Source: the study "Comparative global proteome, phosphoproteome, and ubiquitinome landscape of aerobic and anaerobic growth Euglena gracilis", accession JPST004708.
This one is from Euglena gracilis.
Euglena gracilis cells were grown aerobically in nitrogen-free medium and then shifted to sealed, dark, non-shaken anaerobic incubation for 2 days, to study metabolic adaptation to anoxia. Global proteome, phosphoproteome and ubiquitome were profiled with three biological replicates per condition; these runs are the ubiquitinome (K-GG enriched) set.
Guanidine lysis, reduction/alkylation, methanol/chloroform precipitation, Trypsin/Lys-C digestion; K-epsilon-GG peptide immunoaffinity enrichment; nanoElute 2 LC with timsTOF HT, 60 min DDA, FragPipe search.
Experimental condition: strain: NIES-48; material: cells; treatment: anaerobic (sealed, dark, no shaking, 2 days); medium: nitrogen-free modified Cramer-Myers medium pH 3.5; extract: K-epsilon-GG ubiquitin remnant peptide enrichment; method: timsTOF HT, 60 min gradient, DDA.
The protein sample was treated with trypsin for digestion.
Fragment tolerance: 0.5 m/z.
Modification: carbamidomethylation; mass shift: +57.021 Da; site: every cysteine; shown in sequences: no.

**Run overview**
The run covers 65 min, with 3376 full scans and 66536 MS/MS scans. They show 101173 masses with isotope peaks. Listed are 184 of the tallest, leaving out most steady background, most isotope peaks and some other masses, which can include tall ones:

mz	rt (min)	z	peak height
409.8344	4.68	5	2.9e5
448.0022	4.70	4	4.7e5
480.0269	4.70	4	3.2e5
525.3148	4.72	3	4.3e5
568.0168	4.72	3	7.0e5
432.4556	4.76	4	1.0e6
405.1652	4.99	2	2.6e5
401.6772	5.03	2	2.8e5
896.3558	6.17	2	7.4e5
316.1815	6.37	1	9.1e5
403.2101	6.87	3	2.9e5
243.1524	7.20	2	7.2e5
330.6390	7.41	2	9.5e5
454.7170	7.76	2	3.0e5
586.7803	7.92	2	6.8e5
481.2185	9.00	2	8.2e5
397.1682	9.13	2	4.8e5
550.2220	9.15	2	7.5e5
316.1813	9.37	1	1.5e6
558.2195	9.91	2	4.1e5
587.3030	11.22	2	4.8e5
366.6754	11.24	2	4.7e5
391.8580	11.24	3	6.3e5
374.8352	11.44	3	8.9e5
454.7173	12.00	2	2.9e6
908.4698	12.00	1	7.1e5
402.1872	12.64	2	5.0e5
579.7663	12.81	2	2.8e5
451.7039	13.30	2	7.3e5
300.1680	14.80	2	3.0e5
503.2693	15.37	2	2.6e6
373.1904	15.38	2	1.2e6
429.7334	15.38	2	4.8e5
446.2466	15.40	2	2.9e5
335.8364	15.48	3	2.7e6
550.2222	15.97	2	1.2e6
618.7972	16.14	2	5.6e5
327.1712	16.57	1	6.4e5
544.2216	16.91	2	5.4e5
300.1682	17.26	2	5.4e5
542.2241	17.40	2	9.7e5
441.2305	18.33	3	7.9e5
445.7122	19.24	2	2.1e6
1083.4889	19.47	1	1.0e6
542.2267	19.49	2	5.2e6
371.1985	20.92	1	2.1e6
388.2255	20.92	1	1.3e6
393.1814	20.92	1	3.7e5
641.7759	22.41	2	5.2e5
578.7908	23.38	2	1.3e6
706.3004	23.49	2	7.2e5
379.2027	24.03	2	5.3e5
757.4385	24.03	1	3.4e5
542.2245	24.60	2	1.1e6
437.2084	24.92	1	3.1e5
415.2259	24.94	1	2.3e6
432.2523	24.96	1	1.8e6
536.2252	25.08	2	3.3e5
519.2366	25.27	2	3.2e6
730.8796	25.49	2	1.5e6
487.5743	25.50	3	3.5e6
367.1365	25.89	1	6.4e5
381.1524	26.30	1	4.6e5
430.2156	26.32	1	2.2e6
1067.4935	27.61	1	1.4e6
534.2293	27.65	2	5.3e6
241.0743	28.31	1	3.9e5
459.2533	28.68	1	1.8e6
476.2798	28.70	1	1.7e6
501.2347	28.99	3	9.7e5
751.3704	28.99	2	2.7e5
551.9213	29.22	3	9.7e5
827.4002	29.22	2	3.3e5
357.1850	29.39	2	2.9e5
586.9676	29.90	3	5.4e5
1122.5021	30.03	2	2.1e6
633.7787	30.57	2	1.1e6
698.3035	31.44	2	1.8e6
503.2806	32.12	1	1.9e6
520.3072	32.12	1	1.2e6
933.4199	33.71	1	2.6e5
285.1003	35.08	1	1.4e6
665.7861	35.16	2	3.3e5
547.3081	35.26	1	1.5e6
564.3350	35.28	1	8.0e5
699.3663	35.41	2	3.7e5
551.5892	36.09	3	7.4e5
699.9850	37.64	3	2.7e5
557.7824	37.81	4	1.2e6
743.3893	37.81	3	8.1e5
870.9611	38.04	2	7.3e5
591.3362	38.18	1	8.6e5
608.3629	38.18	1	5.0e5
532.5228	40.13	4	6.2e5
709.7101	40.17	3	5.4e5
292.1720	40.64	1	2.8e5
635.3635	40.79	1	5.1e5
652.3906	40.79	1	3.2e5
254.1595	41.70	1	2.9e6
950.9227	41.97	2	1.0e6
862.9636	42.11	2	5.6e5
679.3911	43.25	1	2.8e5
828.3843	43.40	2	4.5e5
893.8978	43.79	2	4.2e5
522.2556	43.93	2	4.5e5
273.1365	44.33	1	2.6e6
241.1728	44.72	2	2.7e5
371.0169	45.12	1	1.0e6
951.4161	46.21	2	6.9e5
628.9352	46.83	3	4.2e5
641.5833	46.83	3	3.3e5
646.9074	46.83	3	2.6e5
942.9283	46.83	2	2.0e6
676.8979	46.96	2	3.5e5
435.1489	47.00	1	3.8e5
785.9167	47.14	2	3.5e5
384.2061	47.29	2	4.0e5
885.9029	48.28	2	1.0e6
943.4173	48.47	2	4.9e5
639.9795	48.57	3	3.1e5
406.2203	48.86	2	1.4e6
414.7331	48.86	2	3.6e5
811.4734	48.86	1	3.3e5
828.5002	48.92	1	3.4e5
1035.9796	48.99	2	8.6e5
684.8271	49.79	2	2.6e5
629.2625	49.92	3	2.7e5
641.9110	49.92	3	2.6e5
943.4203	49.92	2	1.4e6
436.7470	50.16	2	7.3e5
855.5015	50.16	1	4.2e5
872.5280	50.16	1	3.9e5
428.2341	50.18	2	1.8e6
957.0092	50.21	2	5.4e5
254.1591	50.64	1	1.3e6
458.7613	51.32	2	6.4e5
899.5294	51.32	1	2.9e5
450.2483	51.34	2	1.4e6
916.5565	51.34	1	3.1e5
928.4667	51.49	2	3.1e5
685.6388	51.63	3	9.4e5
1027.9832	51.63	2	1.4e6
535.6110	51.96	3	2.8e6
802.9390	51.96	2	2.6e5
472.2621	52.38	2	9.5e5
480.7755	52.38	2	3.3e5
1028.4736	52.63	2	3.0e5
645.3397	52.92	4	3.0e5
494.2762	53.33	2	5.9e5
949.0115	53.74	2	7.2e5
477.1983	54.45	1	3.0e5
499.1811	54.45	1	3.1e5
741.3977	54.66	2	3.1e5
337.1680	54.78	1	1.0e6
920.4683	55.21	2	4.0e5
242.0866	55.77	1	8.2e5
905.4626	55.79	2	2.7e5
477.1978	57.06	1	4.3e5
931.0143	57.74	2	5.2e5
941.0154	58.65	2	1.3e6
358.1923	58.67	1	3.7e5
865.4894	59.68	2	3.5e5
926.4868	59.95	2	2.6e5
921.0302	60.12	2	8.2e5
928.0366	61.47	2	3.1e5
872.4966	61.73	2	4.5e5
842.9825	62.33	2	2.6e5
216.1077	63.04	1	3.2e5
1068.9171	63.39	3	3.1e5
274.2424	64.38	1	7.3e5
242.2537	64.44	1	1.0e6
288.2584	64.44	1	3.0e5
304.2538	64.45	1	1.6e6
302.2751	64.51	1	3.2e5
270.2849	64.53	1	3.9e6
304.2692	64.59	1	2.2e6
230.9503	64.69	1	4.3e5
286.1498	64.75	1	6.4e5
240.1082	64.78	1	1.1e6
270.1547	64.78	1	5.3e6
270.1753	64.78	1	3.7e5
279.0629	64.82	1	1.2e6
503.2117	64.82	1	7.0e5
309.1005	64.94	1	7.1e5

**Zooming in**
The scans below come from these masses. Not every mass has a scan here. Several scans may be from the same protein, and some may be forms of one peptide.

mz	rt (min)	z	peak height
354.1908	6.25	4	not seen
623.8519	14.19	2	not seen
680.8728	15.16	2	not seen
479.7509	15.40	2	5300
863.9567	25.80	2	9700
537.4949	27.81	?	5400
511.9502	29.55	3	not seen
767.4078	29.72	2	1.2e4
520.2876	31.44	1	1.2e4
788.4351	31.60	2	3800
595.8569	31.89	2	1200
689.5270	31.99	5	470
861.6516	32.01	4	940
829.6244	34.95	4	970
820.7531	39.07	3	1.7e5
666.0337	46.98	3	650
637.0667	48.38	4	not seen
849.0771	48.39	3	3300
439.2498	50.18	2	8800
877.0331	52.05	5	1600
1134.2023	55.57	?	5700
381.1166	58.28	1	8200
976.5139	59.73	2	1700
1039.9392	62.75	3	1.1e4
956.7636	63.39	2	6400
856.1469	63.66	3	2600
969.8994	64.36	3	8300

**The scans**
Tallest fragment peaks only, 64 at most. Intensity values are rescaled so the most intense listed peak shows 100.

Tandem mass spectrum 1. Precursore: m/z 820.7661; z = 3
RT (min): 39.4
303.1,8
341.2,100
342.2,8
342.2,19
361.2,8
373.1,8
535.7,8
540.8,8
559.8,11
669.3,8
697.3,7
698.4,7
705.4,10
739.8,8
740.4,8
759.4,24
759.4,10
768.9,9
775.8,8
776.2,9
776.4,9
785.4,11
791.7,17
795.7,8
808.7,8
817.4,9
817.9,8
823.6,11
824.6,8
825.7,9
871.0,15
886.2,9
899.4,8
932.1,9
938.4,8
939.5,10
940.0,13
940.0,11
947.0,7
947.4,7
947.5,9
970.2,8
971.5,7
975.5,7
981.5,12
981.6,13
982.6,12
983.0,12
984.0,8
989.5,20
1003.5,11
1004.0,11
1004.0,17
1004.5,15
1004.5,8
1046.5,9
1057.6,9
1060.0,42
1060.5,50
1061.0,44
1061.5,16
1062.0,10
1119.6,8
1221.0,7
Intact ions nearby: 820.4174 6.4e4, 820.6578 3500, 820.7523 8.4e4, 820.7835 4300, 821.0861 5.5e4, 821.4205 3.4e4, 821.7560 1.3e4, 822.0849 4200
Assignment: not identified

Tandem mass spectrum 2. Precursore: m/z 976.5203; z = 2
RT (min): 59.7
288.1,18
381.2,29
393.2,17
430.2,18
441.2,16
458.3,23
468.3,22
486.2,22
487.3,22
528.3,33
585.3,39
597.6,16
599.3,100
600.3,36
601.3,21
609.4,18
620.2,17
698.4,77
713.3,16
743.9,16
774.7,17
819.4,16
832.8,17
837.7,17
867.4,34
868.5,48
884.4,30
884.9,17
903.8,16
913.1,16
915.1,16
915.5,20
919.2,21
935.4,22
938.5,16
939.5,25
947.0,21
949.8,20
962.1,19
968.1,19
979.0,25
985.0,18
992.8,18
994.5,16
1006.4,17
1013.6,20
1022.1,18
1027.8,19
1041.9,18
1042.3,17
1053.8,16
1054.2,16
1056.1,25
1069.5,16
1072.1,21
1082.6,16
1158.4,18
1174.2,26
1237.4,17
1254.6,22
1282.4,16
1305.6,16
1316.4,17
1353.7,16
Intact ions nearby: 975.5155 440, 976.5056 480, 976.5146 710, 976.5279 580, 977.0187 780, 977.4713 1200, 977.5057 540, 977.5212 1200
Assignment: LAMLGIVGCVAPELFFSK
Conf.: 0.99
Lower-ranked matches: none found
Peaks accounted for: 599.3 -> b6, 698.4 -> b7, 600.3 -> b6 isotope, 867.4 -> y7, 528.3 -> y4, 884.4 -> y16 2+, 381.2 -> y3, 458.3 -> a5, 486.2 -> b5, 1254.6 -> y11, 468.3 -> b5-H2O, 915.5 -> b9, 288.1 -> a3, 938.5 -> y8, 1353.7 -> y12

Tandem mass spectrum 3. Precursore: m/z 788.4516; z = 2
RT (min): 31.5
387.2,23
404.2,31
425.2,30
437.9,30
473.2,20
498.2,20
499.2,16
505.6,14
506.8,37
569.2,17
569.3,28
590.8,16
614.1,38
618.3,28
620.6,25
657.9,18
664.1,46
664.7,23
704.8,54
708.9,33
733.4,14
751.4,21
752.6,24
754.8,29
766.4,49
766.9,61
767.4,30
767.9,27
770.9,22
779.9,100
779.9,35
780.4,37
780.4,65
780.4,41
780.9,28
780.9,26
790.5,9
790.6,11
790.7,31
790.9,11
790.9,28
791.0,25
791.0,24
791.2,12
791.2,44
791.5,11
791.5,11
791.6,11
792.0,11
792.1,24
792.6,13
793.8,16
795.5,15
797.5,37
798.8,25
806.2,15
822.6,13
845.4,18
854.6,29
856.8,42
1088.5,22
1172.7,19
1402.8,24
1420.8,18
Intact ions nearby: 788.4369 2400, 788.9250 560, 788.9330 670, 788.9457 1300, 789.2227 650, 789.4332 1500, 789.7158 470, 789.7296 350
Assignment: RVNQAIYLITTGAR
Conf.: 0.90
Lower-ranked matches: none found
Peaks accounted for: 780.4 -> precursor-NH3 2+, 404.2 -> y4, 569.3 -> b5, 618.3 -> y6, 1402.8 -> y13-NH3, 387.2 -> y4-NH3, 498.2 -> b4, 1172.7 -> b10, 845.4 -> b7

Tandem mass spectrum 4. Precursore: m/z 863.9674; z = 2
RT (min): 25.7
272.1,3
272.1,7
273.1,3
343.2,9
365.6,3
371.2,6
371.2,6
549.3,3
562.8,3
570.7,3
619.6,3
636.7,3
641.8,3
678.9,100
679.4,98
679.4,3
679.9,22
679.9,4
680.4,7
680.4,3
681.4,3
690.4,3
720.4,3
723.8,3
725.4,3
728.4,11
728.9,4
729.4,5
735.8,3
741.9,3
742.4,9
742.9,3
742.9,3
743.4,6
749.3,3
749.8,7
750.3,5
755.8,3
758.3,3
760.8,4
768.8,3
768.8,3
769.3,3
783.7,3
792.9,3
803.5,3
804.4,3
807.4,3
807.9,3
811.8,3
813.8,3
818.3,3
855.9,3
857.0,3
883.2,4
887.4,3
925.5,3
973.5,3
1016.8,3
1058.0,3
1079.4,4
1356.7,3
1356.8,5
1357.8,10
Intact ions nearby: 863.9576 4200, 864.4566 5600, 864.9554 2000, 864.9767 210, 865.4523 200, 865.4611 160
Assignment: GDVVPKDVNASVATIK[GG]
Conf.: 0.80
Lower-ranked matches: none found
Peaks accounted for: 678.9 -> y12 2+, 728.4 -> y13 2+, 343.2 -> a4, 272.1 -> b3, 371.2 -> b4, 1356.8 -> y12, 803.5 -> y7

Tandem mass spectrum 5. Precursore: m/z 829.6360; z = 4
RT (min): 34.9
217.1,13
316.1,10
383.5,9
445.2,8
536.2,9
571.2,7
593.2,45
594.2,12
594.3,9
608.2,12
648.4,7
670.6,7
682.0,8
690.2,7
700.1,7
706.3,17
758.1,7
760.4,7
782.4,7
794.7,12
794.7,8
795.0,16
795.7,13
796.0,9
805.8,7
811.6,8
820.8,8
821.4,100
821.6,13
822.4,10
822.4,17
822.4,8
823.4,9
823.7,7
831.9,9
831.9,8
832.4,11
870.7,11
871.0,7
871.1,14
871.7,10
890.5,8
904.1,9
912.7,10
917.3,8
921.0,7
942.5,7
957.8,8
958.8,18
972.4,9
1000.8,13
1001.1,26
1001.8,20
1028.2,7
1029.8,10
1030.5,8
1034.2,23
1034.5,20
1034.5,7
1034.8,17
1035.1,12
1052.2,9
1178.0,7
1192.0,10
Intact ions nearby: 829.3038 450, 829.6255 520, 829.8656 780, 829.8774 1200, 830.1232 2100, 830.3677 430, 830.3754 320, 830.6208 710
Assignment: SEVEYYAMLSKTSVHHYAGNNIDLGTACGK
Conf.: 0.90
Lower-ranked matches: none found
Peaks accounted for: 821.4 -> y8, 593.2 -> y6, 1001.1 -> y27 3+, 1034.2 -> y28 3+, 706.3 -> y7, 795.0 -> b14 2+ or b21 3+, 871.1 -> b23 3+, 217.1 -> b2, 594.2 -> y6 isotope, 608.2 -> b5, 1192.0 -> b21 2+, 316.1 -> b3, 536.2 -> y5, 957.8 -> y26 3+ or y18 2+, 445.2 -> b4, 1030.5 -> y10-H2O

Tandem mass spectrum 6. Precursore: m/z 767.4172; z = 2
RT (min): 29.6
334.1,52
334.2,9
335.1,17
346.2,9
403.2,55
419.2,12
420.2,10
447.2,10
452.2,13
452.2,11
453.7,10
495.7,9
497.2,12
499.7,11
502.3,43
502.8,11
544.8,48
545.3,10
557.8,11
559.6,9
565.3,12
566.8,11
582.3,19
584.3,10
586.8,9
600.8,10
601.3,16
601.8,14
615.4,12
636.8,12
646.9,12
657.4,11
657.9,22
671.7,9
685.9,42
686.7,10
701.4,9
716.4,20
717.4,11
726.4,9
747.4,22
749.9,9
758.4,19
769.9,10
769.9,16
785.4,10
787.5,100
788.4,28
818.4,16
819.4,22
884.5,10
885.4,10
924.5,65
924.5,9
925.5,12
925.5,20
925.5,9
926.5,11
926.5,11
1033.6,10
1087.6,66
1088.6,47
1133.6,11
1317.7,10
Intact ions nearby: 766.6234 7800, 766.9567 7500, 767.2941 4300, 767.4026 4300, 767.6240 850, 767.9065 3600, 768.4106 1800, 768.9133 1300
Assignment: YGLIYHATLVGQAK
Conf.: 0.99
Lower-ranked matches: none found
Peaks accounted for: 787.5 -> y8, 1087.6 -> y10, 924.5 -> y9, 403.2 -> y4, 334.1 -> b3, 544.8 -> y10 2+, 1088.6 -> y10 isotope, 502.3 -> y5, 685.9 -> y13 2+, 788.4 -> y8 isotope, 747.4 -> b6, 716.4 -> y7, 582.3 -> a5, 758.4 -> precursor-H2O 2+, 818.4 -> b7, 419.2 -> a4, 615.4 -> y6, 657.4 -> y12 2+, 717.4 -> y7 isotope, 447.2 -> b4, 600.8 -> y11 2+, 346.2 -> y3

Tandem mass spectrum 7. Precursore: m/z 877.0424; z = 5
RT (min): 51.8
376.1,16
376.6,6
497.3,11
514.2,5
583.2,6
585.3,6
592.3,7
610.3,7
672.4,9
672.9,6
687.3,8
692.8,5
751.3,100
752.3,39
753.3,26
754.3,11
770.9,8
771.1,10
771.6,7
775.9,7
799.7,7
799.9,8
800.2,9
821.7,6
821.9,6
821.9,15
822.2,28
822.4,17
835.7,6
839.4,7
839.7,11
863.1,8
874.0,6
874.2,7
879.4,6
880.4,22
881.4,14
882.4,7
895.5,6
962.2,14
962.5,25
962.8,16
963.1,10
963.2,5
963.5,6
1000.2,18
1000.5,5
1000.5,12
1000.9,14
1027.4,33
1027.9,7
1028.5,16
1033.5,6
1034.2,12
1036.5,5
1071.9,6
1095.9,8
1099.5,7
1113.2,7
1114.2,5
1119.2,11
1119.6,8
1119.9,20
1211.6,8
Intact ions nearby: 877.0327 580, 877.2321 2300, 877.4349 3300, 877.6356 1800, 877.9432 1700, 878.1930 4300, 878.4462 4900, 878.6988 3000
Assignment: IHFVLSSYAPIISAEKAYHEQLSVAEITNAAFEPASMM[Oxidation]AK
Conf.: 0.45
Lower-ranked matches: IHFVLSSYAPIISAEKAYHEQLSVAEITNAAFEPASM[Oxidation]MAK - 0.45
The site of the modification is ambiguous.
Peaks accounted for (best match): 751.3 -> y7, 752.3 -> y7 isotope, 1027.4 -> y9, 962.5 -> b26 3+, 880.4 -> y8, 1000.2 -> b27 3+, 376.1 -> y7 2+, 881.4 -> y8 isotope, 1000.5 -> b9-H2O, 497.3 -> b4, 610.3 -> b5, 592.3 -> b5-H2O, 583.2 -> y5

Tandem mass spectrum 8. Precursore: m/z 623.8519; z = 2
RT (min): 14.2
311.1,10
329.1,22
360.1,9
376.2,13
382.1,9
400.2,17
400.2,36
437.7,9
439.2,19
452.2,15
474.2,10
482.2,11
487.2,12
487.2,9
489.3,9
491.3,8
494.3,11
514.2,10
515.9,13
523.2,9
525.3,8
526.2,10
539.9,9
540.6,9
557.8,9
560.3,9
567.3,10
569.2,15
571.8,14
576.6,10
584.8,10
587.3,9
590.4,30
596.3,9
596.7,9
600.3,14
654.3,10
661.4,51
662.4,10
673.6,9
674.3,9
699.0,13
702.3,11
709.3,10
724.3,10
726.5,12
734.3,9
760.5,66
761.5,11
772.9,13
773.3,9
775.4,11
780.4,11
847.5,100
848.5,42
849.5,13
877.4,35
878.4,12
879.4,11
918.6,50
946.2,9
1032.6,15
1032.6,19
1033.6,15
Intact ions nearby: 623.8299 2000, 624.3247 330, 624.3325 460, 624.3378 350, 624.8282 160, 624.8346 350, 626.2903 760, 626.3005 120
Assignment: DVNASVATIKTK
Conf.: 0.99
Lower-ranked matches: none found
Peaks accounted for: 847.5 -> y8, 760.5 -> y7, 661.4 -> y6, 918.6 -> y9, 848.5 -> y8 isotope, 400.2 -> b4, 590.4 -> y5, 329.1 -> b3, 1032.6 -> y10, 1033.6 -> y10 isotope, 569.2 -> b6-NH3, 376.2 -> y3, 487.2 -> b5, 761.5 -> y7 isotope, 662.4 -> y6 isotope, 311.1 -> b3-H2O, 382.1 -> b4-H2O, 489.3 -> y4

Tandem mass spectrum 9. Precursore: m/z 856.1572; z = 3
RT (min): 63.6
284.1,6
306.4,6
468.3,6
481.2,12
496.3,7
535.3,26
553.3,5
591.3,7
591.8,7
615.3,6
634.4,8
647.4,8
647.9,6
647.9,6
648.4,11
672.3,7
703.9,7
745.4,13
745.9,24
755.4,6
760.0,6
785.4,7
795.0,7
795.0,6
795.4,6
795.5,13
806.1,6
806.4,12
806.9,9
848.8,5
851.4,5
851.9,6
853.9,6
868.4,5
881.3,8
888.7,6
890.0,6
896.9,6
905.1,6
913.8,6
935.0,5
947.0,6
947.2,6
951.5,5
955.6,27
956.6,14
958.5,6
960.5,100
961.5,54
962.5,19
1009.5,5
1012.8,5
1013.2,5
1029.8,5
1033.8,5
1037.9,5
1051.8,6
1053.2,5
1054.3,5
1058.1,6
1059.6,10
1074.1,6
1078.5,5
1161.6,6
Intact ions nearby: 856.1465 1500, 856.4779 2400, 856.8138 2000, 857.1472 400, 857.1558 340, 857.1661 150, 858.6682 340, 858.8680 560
Assignment: LLGVLSMAAVPAGLITVPFIENVNK
Conf.: 0.90
Lower-ranked matches: none found
Peaks accounted for: 960.5 -> y8, 961.5 -> y8 isotope, 955.6 -> b10, 956.6 -> b10 isotope, 745.4 -> b16-H2O 2+, 795.5 -> b17-H2O 2+ or b17-NH3 2+, 806.4 -> y15 2+, 481.2 -> y8 2+, 1059.6 -> y9, 647.4 -> b14 2+, 785.4 -> b8, 703.9 -> b15 2+, 496.3 -> b5, 284.1 -> b3

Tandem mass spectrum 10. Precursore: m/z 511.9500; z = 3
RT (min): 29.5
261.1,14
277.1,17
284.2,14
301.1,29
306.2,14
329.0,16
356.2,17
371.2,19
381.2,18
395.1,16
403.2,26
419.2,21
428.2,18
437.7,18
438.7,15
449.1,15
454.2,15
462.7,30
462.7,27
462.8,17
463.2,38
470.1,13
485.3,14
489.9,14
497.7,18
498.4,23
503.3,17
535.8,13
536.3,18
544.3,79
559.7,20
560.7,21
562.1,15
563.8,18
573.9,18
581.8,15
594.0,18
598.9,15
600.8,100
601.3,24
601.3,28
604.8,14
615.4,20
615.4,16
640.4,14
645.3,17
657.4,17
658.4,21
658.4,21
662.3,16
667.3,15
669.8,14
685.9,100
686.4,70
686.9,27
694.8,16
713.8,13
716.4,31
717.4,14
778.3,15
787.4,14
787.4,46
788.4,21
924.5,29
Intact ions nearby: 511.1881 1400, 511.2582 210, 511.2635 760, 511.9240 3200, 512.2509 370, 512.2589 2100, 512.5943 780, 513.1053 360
The same neutral mass as scan 6, at another charge and at about the same time. Shared peaks include scan 6's y6, y7, y8, y9, y10 2+, y11 2+, y12 2+ and y13 2+.
Assignment: YGLIYHATLVGQAK
Conf.: 0.99
Lower-ranked matches: none found
Peaks accounted for: 600.8 -> y11 2+, 685.9 -> y13 2+, 544.3 -> y10 2+, 787.4 -> y8, 463.2 -> y9 2+, 716.4 -> y7, 924.5 -> y9, 403.2 -> y4, 419.2 -> a4, 788.4 -> y8 isotope, 615.4 -> y6, 657.4 -> y12 2+, 717.4 -> y7 isotope, 306.2 -> a3, 485.3 -> y5-NH3

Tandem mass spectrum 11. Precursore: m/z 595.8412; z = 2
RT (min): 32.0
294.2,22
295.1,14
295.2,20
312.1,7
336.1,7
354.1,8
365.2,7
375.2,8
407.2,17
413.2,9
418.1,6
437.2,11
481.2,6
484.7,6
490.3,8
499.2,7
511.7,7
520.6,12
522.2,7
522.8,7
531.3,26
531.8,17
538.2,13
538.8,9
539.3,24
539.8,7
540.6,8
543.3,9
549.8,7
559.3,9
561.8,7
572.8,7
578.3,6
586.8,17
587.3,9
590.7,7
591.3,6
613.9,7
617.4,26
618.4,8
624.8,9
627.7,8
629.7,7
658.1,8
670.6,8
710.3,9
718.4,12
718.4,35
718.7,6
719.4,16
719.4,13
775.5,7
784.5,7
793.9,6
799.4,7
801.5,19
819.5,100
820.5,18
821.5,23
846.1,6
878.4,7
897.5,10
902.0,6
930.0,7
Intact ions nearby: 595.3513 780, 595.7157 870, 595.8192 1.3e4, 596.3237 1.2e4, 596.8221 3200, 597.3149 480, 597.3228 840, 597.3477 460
Assignment: [Acetyl]-SK[GG]TTPLLFK
Conf.: 0.99
Lower-ranked matches: none found
Peaks accounted for: 819.5 -> y7, 718.4 -> y6, 617.4 -> y5, 531.3 -> y8 2+, 294.2 -> y2, 801.5 -> y7-H2O, 820.5 -> y7 isotope, 586.8 -> precursor-H2O 2+, 407.2 -> y3, 897.5 -> b7, 354.1 -> b2-H2O, 618.4 -> y5 isotope, 784.5 -> b6

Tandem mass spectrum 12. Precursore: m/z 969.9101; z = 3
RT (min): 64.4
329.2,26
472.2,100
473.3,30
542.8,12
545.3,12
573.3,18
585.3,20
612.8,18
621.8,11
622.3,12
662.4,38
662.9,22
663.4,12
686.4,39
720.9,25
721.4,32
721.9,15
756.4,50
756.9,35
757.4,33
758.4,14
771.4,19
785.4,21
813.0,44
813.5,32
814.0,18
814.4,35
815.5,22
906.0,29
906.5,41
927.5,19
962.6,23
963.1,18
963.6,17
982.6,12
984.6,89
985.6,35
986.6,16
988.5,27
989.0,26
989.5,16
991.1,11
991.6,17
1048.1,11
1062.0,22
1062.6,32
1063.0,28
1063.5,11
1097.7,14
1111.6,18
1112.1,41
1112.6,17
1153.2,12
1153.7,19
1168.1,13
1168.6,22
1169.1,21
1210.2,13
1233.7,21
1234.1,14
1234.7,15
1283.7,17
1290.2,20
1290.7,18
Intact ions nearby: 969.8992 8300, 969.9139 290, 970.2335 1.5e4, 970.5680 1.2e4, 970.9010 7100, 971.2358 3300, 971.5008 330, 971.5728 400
Assignment: RPVATSVFLLGTVVAIWLGIGATLPIDK
Conf.: 0.99
Lower-ranked matches: none found
Peaks accounted for: 472.2 -> y4, 984.6 -> y10, 756.4 -> b15 2+, 813.0 -> b16 2+, 906.5 -> b17 2+, 1112.1 -> b22 2+, 686.4 -> y6, 985.6 -> y10 isotope, 814.4 -> y8, 757.4 -> y7, 721.4 -> b14 2+, 473.3 -> y4 isotope, 962.6 -> b18 2+, 815.5 -> y8 isotope, 585.3 -> y5, 927.5 -> y9, 1283.7 -> y12, 991.6 -> b19 2+, 1097.7 -> y11, 758.4 -> y7 isotope, 1153.2 -> b23-H2O 2+, 542.8 -> b10 2+, 621.8 -> b12 2+, 1048.1 -> b20 2+

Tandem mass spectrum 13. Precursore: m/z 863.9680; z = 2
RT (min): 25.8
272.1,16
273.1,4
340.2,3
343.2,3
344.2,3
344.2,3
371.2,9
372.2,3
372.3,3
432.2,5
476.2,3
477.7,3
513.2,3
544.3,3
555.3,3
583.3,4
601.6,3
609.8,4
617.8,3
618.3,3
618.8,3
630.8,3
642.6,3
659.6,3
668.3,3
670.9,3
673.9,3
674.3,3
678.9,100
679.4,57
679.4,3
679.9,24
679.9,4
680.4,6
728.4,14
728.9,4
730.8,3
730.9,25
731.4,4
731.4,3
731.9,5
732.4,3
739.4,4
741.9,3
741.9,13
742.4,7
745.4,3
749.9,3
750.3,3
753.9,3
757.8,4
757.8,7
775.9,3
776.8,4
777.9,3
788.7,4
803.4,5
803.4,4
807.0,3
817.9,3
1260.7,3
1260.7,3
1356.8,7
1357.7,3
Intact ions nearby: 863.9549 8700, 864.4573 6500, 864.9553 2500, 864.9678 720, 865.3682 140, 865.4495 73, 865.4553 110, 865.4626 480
Assignment: GDVVPK[GG]DVNASVATIK
Conf.: 0.70
Lower-ranked matches: GDVVPKDVNASVATIK[GG] - 0.20
The site of the modification is ambiguous.
Peaks accounted for (best match): 678.9 -> y12 2+, 272.1 -> b3, 728.4 -> y13 2+, 371.2 -> b4, 1356.8 -> y12, 803.4 -> y8, 432.2 -> y4, 618.3 -> y6, 344.2 -> y3-NH3, 1357.7 -> y12 isotope, 513.2 -> y5-H2O

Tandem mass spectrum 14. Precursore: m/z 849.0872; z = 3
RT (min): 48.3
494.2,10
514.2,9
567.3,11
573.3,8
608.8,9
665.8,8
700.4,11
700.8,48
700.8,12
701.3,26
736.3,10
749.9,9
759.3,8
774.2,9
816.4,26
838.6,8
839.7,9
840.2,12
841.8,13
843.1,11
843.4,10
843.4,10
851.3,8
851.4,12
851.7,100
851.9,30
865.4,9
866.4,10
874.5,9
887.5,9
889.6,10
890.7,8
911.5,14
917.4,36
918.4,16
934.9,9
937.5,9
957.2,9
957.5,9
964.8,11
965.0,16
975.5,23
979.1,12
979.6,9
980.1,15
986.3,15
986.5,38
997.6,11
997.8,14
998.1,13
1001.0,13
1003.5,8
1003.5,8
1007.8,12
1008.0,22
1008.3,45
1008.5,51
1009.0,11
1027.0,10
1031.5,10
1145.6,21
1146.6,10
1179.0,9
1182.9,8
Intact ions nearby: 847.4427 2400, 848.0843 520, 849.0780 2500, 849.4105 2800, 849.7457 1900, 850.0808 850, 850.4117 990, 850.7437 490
Assignment: RPLWFPGGYAPSWLTGQHFGDR
Conf.: 0.99
Lower-ranked matches: none found
Peaks accounted for: 700.8 -> y12 2+, 917.4 -> y8, 816.4 -> y7, 1145.6 -> b10, 918.4 -> y8 isotope, 911.5 -> b8, 700.4 -> b5, 494.2 -> y4, 736.3 -> y13 2+, 843.4 -> precursor-H2O 3+, 865.4 -> b15 2+, 759.3 -> y6, 573.3 -> b10 2+

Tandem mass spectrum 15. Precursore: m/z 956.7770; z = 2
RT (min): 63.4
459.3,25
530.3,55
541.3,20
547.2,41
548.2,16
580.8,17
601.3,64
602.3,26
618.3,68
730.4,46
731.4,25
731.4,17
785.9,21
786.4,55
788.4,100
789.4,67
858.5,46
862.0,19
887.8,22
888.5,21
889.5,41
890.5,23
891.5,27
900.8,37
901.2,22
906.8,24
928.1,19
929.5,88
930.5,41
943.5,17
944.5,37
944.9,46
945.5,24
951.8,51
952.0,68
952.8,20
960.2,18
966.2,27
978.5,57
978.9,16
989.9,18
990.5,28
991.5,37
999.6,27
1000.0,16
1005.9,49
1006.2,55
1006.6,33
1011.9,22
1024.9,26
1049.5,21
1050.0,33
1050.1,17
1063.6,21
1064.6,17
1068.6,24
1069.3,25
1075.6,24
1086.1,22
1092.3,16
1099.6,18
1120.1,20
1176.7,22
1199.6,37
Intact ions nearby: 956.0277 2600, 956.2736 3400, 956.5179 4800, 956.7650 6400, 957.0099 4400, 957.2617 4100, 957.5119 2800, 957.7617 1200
Assignment: no reliable match

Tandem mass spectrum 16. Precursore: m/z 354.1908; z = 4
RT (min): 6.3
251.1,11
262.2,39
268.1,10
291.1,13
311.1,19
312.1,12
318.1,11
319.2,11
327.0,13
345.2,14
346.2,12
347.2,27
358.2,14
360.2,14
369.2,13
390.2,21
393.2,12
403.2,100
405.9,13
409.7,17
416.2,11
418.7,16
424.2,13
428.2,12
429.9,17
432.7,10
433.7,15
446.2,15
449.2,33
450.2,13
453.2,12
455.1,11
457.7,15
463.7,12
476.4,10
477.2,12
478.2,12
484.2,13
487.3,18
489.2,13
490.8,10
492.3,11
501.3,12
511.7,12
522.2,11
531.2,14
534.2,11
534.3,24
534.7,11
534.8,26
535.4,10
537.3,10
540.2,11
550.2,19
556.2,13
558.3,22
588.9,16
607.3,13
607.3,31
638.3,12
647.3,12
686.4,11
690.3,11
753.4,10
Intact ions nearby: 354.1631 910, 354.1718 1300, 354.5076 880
Assignment: unassigned

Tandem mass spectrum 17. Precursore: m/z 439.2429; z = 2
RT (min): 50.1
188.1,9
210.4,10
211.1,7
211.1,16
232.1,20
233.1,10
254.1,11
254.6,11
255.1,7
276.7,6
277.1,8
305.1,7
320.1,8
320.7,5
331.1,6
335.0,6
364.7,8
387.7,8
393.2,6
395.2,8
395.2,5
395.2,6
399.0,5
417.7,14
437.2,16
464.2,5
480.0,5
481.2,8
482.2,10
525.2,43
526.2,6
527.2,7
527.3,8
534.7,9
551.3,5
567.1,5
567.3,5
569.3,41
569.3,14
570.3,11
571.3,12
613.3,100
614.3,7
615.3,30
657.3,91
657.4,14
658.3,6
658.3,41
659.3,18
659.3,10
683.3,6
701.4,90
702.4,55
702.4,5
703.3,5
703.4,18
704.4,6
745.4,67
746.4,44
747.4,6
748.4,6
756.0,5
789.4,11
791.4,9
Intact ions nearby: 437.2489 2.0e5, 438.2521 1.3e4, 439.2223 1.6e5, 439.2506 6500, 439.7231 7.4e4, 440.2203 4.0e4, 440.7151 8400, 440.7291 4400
Assignment: no peptide assigned

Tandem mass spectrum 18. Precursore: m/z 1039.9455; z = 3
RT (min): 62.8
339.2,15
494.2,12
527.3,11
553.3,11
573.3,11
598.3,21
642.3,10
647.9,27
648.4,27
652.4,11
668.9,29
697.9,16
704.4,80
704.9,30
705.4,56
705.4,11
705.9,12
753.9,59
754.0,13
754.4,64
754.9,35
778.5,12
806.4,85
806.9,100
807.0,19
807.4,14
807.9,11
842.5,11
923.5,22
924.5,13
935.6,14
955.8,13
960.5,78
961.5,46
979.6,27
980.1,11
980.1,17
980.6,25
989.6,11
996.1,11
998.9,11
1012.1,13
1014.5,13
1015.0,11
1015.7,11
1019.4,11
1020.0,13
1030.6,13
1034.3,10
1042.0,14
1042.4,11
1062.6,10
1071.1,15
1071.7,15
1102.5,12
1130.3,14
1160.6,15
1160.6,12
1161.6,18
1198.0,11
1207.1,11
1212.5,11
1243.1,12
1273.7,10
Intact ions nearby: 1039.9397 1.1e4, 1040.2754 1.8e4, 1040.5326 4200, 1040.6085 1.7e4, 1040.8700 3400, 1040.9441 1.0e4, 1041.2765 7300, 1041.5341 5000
Relative to scan 9, the neutral mass is about 551.36 Da heavier. Recurring here: scan 9's y8. Moved by the same mass, divided by the ion's charge: that scan's b14 2+ to 923.5 (b19 2+ here), b15 2+ to 979.6 (b20 2+ here).
Assignment: VIPNKLLGVLSMAAVPAGLITVPFIENVNK
Conf.: 0.90
Lower-ranked matches: none found
Peaks accounted for: 806.9 -> y15 2+, 704.4 -> b14 2+, 960.5 -> y8, 754.4 -> b15 2+, 961.5 -> y8 isotope, 668.9 -> b13 2+, 648.4 -> b6-NH3, 979.6 -> b20 2+, 923.5 -> b19 2+, 1160.6 -> y10, 1030.6 -> b10-NH3 or b21 2+, 778.5 -> b7, 1034.3 -> precursor-H2O 3+, 1273.7 -> y11

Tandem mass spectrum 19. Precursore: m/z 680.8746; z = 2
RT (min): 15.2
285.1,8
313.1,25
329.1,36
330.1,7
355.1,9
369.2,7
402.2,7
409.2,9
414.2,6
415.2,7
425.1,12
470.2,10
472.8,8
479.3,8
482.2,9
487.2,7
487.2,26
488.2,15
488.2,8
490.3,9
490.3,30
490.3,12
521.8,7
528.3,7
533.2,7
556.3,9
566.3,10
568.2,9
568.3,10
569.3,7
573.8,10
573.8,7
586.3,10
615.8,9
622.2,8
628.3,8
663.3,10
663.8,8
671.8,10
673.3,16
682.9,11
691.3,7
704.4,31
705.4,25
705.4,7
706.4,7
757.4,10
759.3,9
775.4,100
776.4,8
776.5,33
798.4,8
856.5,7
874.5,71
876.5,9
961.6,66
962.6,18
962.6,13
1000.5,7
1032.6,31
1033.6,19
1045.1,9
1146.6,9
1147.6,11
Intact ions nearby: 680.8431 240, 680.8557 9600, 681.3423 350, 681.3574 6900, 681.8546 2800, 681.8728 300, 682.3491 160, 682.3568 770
Relative to scan 8, this peptide measures about 114.05 Da heavier. The peaks in common include scan 8's b3 and b5. Moved by the same mass: that scan's y3 to 490.3, y5 to 704.4, y6 to 775.4, y7 to 874.5, y8 to 961.6.
Assignment: DVNASVATIK[GG]TK
Conf.: 0.90
Lower-ranked matches: DVNASVATIKTK[GG] - 0.10
The site of the modification is ambiguous.
Peaks accounted for (best match): 775.4 -> y6, 874.5 -> y7, 961.6 -> y8, 329.1 -> b3, 704.4 -> y5, 1032.6 -> y9, 490.3 -> y3, 487.2 -> b5, 1033.6 -> y9 isotope, 962.6 -> y8 isotope, 568.3 -> b6-H2O, 671.8 -> precursor-H2O 2+, 586.3 -> b6, 573.8 -> y10 2+, 757.4 -> y6-H2O, 470.2 -> b5-NH3, 1146.6 -> y10, 776.4 -> y6 isotope, 856.5 -> y7-H2O

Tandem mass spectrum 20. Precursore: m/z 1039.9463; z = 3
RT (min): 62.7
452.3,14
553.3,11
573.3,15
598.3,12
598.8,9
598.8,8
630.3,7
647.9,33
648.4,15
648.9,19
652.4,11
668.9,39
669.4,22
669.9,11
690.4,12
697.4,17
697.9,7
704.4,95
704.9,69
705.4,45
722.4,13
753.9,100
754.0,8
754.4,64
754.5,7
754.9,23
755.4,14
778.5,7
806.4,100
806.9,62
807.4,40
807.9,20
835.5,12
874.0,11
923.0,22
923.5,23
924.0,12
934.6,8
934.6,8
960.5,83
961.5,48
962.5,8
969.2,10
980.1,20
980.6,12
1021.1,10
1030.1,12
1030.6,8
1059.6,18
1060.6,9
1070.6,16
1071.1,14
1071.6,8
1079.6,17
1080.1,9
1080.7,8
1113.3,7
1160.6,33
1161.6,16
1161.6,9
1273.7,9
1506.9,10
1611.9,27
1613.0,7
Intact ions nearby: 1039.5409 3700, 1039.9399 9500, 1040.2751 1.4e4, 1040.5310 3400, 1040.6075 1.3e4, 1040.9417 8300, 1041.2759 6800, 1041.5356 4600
The same precursor as scan 18 and at about the same time. The peaks in common include that scan's b13 2+, b14 2+, b15 2+, b19 2+, b20 2+, y8, y10 and y11.
Assignment: VIPNKLLGVLSMAAVPAGLITVPFIENVNK
Conf.: 0.90
Lower-ranked matches: none found
Peaks accounted for: 753.9 -> b15 2+, 806.4 -> y15 2+, 704.4 -> b14 2+, 960.5 -> y8, 961.5 -> y8 isotope, 668.9 -> b13 2+, 1160.6 -> y10, 1611.9 -> y15, 923.5 -> b19 2+, 980.1 -> b20 2+, 1059.6 -> y9, 1079.6 -> b22 2+, 1161.6 -> y10 isotope, 1070.6 -> b22-H2O 2+, 648.4 -> b6-NH3, 722.4 -> y13 2+, 1030.1 -> b21 2+, 835.5 -> b8, 1021.1 -> b21-H2O 2+, 1506.9 -> b15, 1060.6 -> y9 isotope, 1273.7 -> y11, 934.6 -> b9, 778.5 -> b7, 1613.0 -> y15 isotope

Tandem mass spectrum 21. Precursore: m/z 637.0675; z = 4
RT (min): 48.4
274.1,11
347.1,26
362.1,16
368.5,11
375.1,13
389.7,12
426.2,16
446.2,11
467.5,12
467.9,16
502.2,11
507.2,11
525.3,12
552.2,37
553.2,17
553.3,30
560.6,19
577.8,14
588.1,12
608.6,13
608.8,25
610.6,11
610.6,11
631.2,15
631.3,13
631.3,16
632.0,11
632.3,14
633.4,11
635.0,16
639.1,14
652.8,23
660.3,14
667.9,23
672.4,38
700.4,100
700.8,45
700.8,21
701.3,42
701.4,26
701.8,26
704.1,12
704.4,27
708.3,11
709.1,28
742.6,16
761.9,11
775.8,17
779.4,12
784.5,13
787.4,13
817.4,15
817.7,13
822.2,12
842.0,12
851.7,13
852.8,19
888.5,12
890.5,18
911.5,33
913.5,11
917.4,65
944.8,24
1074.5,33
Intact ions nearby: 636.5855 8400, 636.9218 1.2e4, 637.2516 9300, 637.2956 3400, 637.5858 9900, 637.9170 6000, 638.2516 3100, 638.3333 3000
The same neutral mass as scan 14, in a different charge state and at about the same time. The peaks in common include that scan's b5, b8, y8 and y12 2+.
Assignment: RPLWFPGGYAPSWLTGQHFGDR
Conf.: 0.90
Lower-ranked matches: none found
Peaks accounted for: 700.4 -> b5, 917.4 -> y8, 700.8 -> y12 2+, 672.4 -> a5, 1074.5 -> b9, 911.5 -> b8, 347.1 -> y3, 608.8 -> y10 2+, 652.8 -> y11 2+, 631.3 -> y5, 525.3 -> a4, 779.4 -> b6-H2O

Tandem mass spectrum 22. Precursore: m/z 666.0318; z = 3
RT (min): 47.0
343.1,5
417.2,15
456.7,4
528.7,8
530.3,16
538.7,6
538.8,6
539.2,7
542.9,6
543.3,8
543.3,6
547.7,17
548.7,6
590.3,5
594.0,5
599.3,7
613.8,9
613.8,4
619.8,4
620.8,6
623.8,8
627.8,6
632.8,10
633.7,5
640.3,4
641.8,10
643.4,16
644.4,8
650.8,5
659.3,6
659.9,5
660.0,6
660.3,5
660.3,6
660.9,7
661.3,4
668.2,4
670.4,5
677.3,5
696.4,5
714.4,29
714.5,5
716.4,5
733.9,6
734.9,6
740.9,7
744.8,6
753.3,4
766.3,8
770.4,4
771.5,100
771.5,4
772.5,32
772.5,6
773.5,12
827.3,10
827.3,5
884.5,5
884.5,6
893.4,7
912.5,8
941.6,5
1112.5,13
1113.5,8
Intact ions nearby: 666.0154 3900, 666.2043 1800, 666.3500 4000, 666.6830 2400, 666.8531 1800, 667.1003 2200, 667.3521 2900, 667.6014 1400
Assignment: LAFHAVGGGTGSGLGALLLER
Conf.: 0.99
Lower-ranked matches: none found
Peaks accounted for: 771.5 -> y7, 714.4 -> y6, 547.7 -> b13-H2O 2+, 643.4 -> y5, 530.3 -> y4, 417.2 -> y3, 1112.5 -> b13, 641.8 -> b15 2+ or y14-H2O 2+, 632.8 -> b15-H2O 2+, 528.7 -> b12 2+, 644.4 -> y5 isotope, 1113.5 -> b13 isotope, 543.3 -> y11 2+, 893.4 -> b10-H2O, 884.5 -> y8, 733.9 -> b17 2+, 677.3 -> b16 2+, 650.8 -> y14 2+, 941.6 -> y9, 594.0 -> y12 2+, 696.4 -> b7

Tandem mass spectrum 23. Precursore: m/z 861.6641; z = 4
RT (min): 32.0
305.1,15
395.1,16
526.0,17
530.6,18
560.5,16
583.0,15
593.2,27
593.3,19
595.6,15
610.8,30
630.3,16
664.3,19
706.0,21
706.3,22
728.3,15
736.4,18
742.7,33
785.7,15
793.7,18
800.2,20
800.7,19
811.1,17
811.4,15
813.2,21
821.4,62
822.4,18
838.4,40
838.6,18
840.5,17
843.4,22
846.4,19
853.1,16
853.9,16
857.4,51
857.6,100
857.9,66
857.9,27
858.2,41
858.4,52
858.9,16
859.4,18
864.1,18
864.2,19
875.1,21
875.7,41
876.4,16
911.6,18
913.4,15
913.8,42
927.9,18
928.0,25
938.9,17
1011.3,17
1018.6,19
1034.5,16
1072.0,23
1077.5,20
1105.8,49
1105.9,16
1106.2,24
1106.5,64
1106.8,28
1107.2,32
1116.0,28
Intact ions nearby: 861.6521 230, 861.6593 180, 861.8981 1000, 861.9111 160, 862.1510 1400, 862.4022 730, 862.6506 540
Relative to scan 5, the neutral mass is about 128.11 Da heavier. The peaks in common include that scan's y6, y7 and y8. Shifted by that mass: that scan's b5 to 736.4 (b6 here).
Assignment: KSEVEYYAMLSKTSVHHYAGNNIDLGTACGK
Conf.: 0.90
Lower-ranked matches: none found
Peaks accounted for: 821.4 -> y8, 857.4 -> precursor-H2O 4+, 1105.8 -> y30 3+, 913.8 -> y17 2+ or b24 3+, 742.7 -> b19 3+, 593.2 -> y6, 1072.0 -> y20 2+, 706.3 -> y7, 1077.5 -> b18 2+, 736.4 -> b6, 822.4 -> y8 isotope

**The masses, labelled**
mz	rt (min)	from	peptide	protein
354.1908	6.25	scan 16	unknown	-
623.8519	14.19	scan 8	DVNASVATIKTK	TUBA
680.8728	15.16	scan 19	DVNASVATIK[GG]TK (site uncertain)	TUBA
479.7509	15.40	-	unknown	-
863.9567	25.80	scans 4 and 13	GDVVPKDVNASVATIK[GG] (uncertain)	TUBA, if the peptide is right
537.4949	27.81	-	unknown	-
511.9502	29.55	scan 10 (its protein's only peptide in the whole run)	YGLIYHATLVGQAK	Nop58p (Q4VG15) (rests on one peptide)
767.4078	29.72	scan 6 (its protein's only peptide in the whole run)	YGLIYHATLVGQAK	Nop58p (Q4VG15) (rests on one peptide)
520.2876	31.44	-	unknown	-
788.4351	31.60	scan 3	RVNQAIYLITTGAR	40S small subunit ribosomal protein uS7 (A0A7L5NXW3)
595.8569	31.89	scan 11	[Acetyl]-SK[GG]TTPLLFK	40S small subunit ribosomal protein uS7 (A0A7L5NXW3)
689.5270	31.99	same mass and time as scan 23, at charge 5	KSEVEYYAMLSKTSVHHYAGNNIDLGTACGK	60S large subunit ribosomal protein eL30 (A0A7L5NT21)
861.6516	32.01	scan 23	KSEVEYYAMLSKTSVHHYAGNNIDLGTACGK	60S large subunit ribosomal protein eL30 (A0A7L5NT21)
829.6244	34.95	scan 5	SEVEYYAMLSKTSVHHYAGNNIDLGTACGK	60S large subunit ribosomal protein eL30 (A0A7L5NT21)
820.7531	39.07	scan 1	unknown	-
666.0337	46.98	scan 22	LAFHAVGGGTGSGLGALLLER	a variant or close relative of TUBA
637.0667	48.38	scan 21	RPLWFPGGYAPSWLTGQHFGDR	Lhca7
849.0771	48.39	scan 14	RPLWFPGGYAPSWLTGQHFGDR	Lhca7
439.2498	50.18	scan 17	unknown	-
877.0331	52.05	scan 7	IHFVLSSYAPIISAEKAYHEQLSVAEITNAAFEPASMM[Oxidation]AK (site uncertain)	TUBA
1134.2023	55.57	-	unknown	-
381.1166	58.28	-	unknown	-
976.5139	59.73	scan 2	LAMLGIVGCVAPELFFSK	Lhca7
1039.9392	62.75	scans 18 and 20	VIPNKLLGVLSMAAVPAGLITVPFIENVNK	petD
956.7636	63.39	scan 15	unknown	-
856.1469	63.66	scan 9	LLGVLSMAAVPAGLITVPFIENVNK	petD
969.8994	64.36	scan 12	RPVATSVFLLGTVVAIWLGIGATLPIDK	petD

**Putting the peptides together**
- Scans 2, 14 and 21: 2 peptides of Chloroplast light-harvesting complex I protein (Lhca7, A8HPD3, Euglena gracilis). These scans cover residues 23-40 and 164-185 of its 342 residues.
- Scans 3 and 11: 2 peptides of 40S small subunit ribosomal protein uS7 (A0A7L5NXW3, Euglena gracilis). These scans cover residues 2-10 and 132-145 of its 190 residues.
- Scans 5 and 23: 2 peptides of 60S large subunit ribosomal protein eL30 (A0A7L5NT21, Euglena gracilis). These scans cover residues 56-86 of its 109 residues.
- Scans 7, 8, 13, 19 and 22: 4 peptides of Tubulin alpha chain (TUBA, P33625, Euglena gracilis) or of its close relatives. Scan 4 may belong here too.
- Scans 9, 12, 18 and 20: 3 peptides of Cytochrome b6-f complex subunit 4, chloroplastic (petD, Q84TU6, Euglena gracilis). These scans cover residues 103-132 and 139-166 of its 173 residues.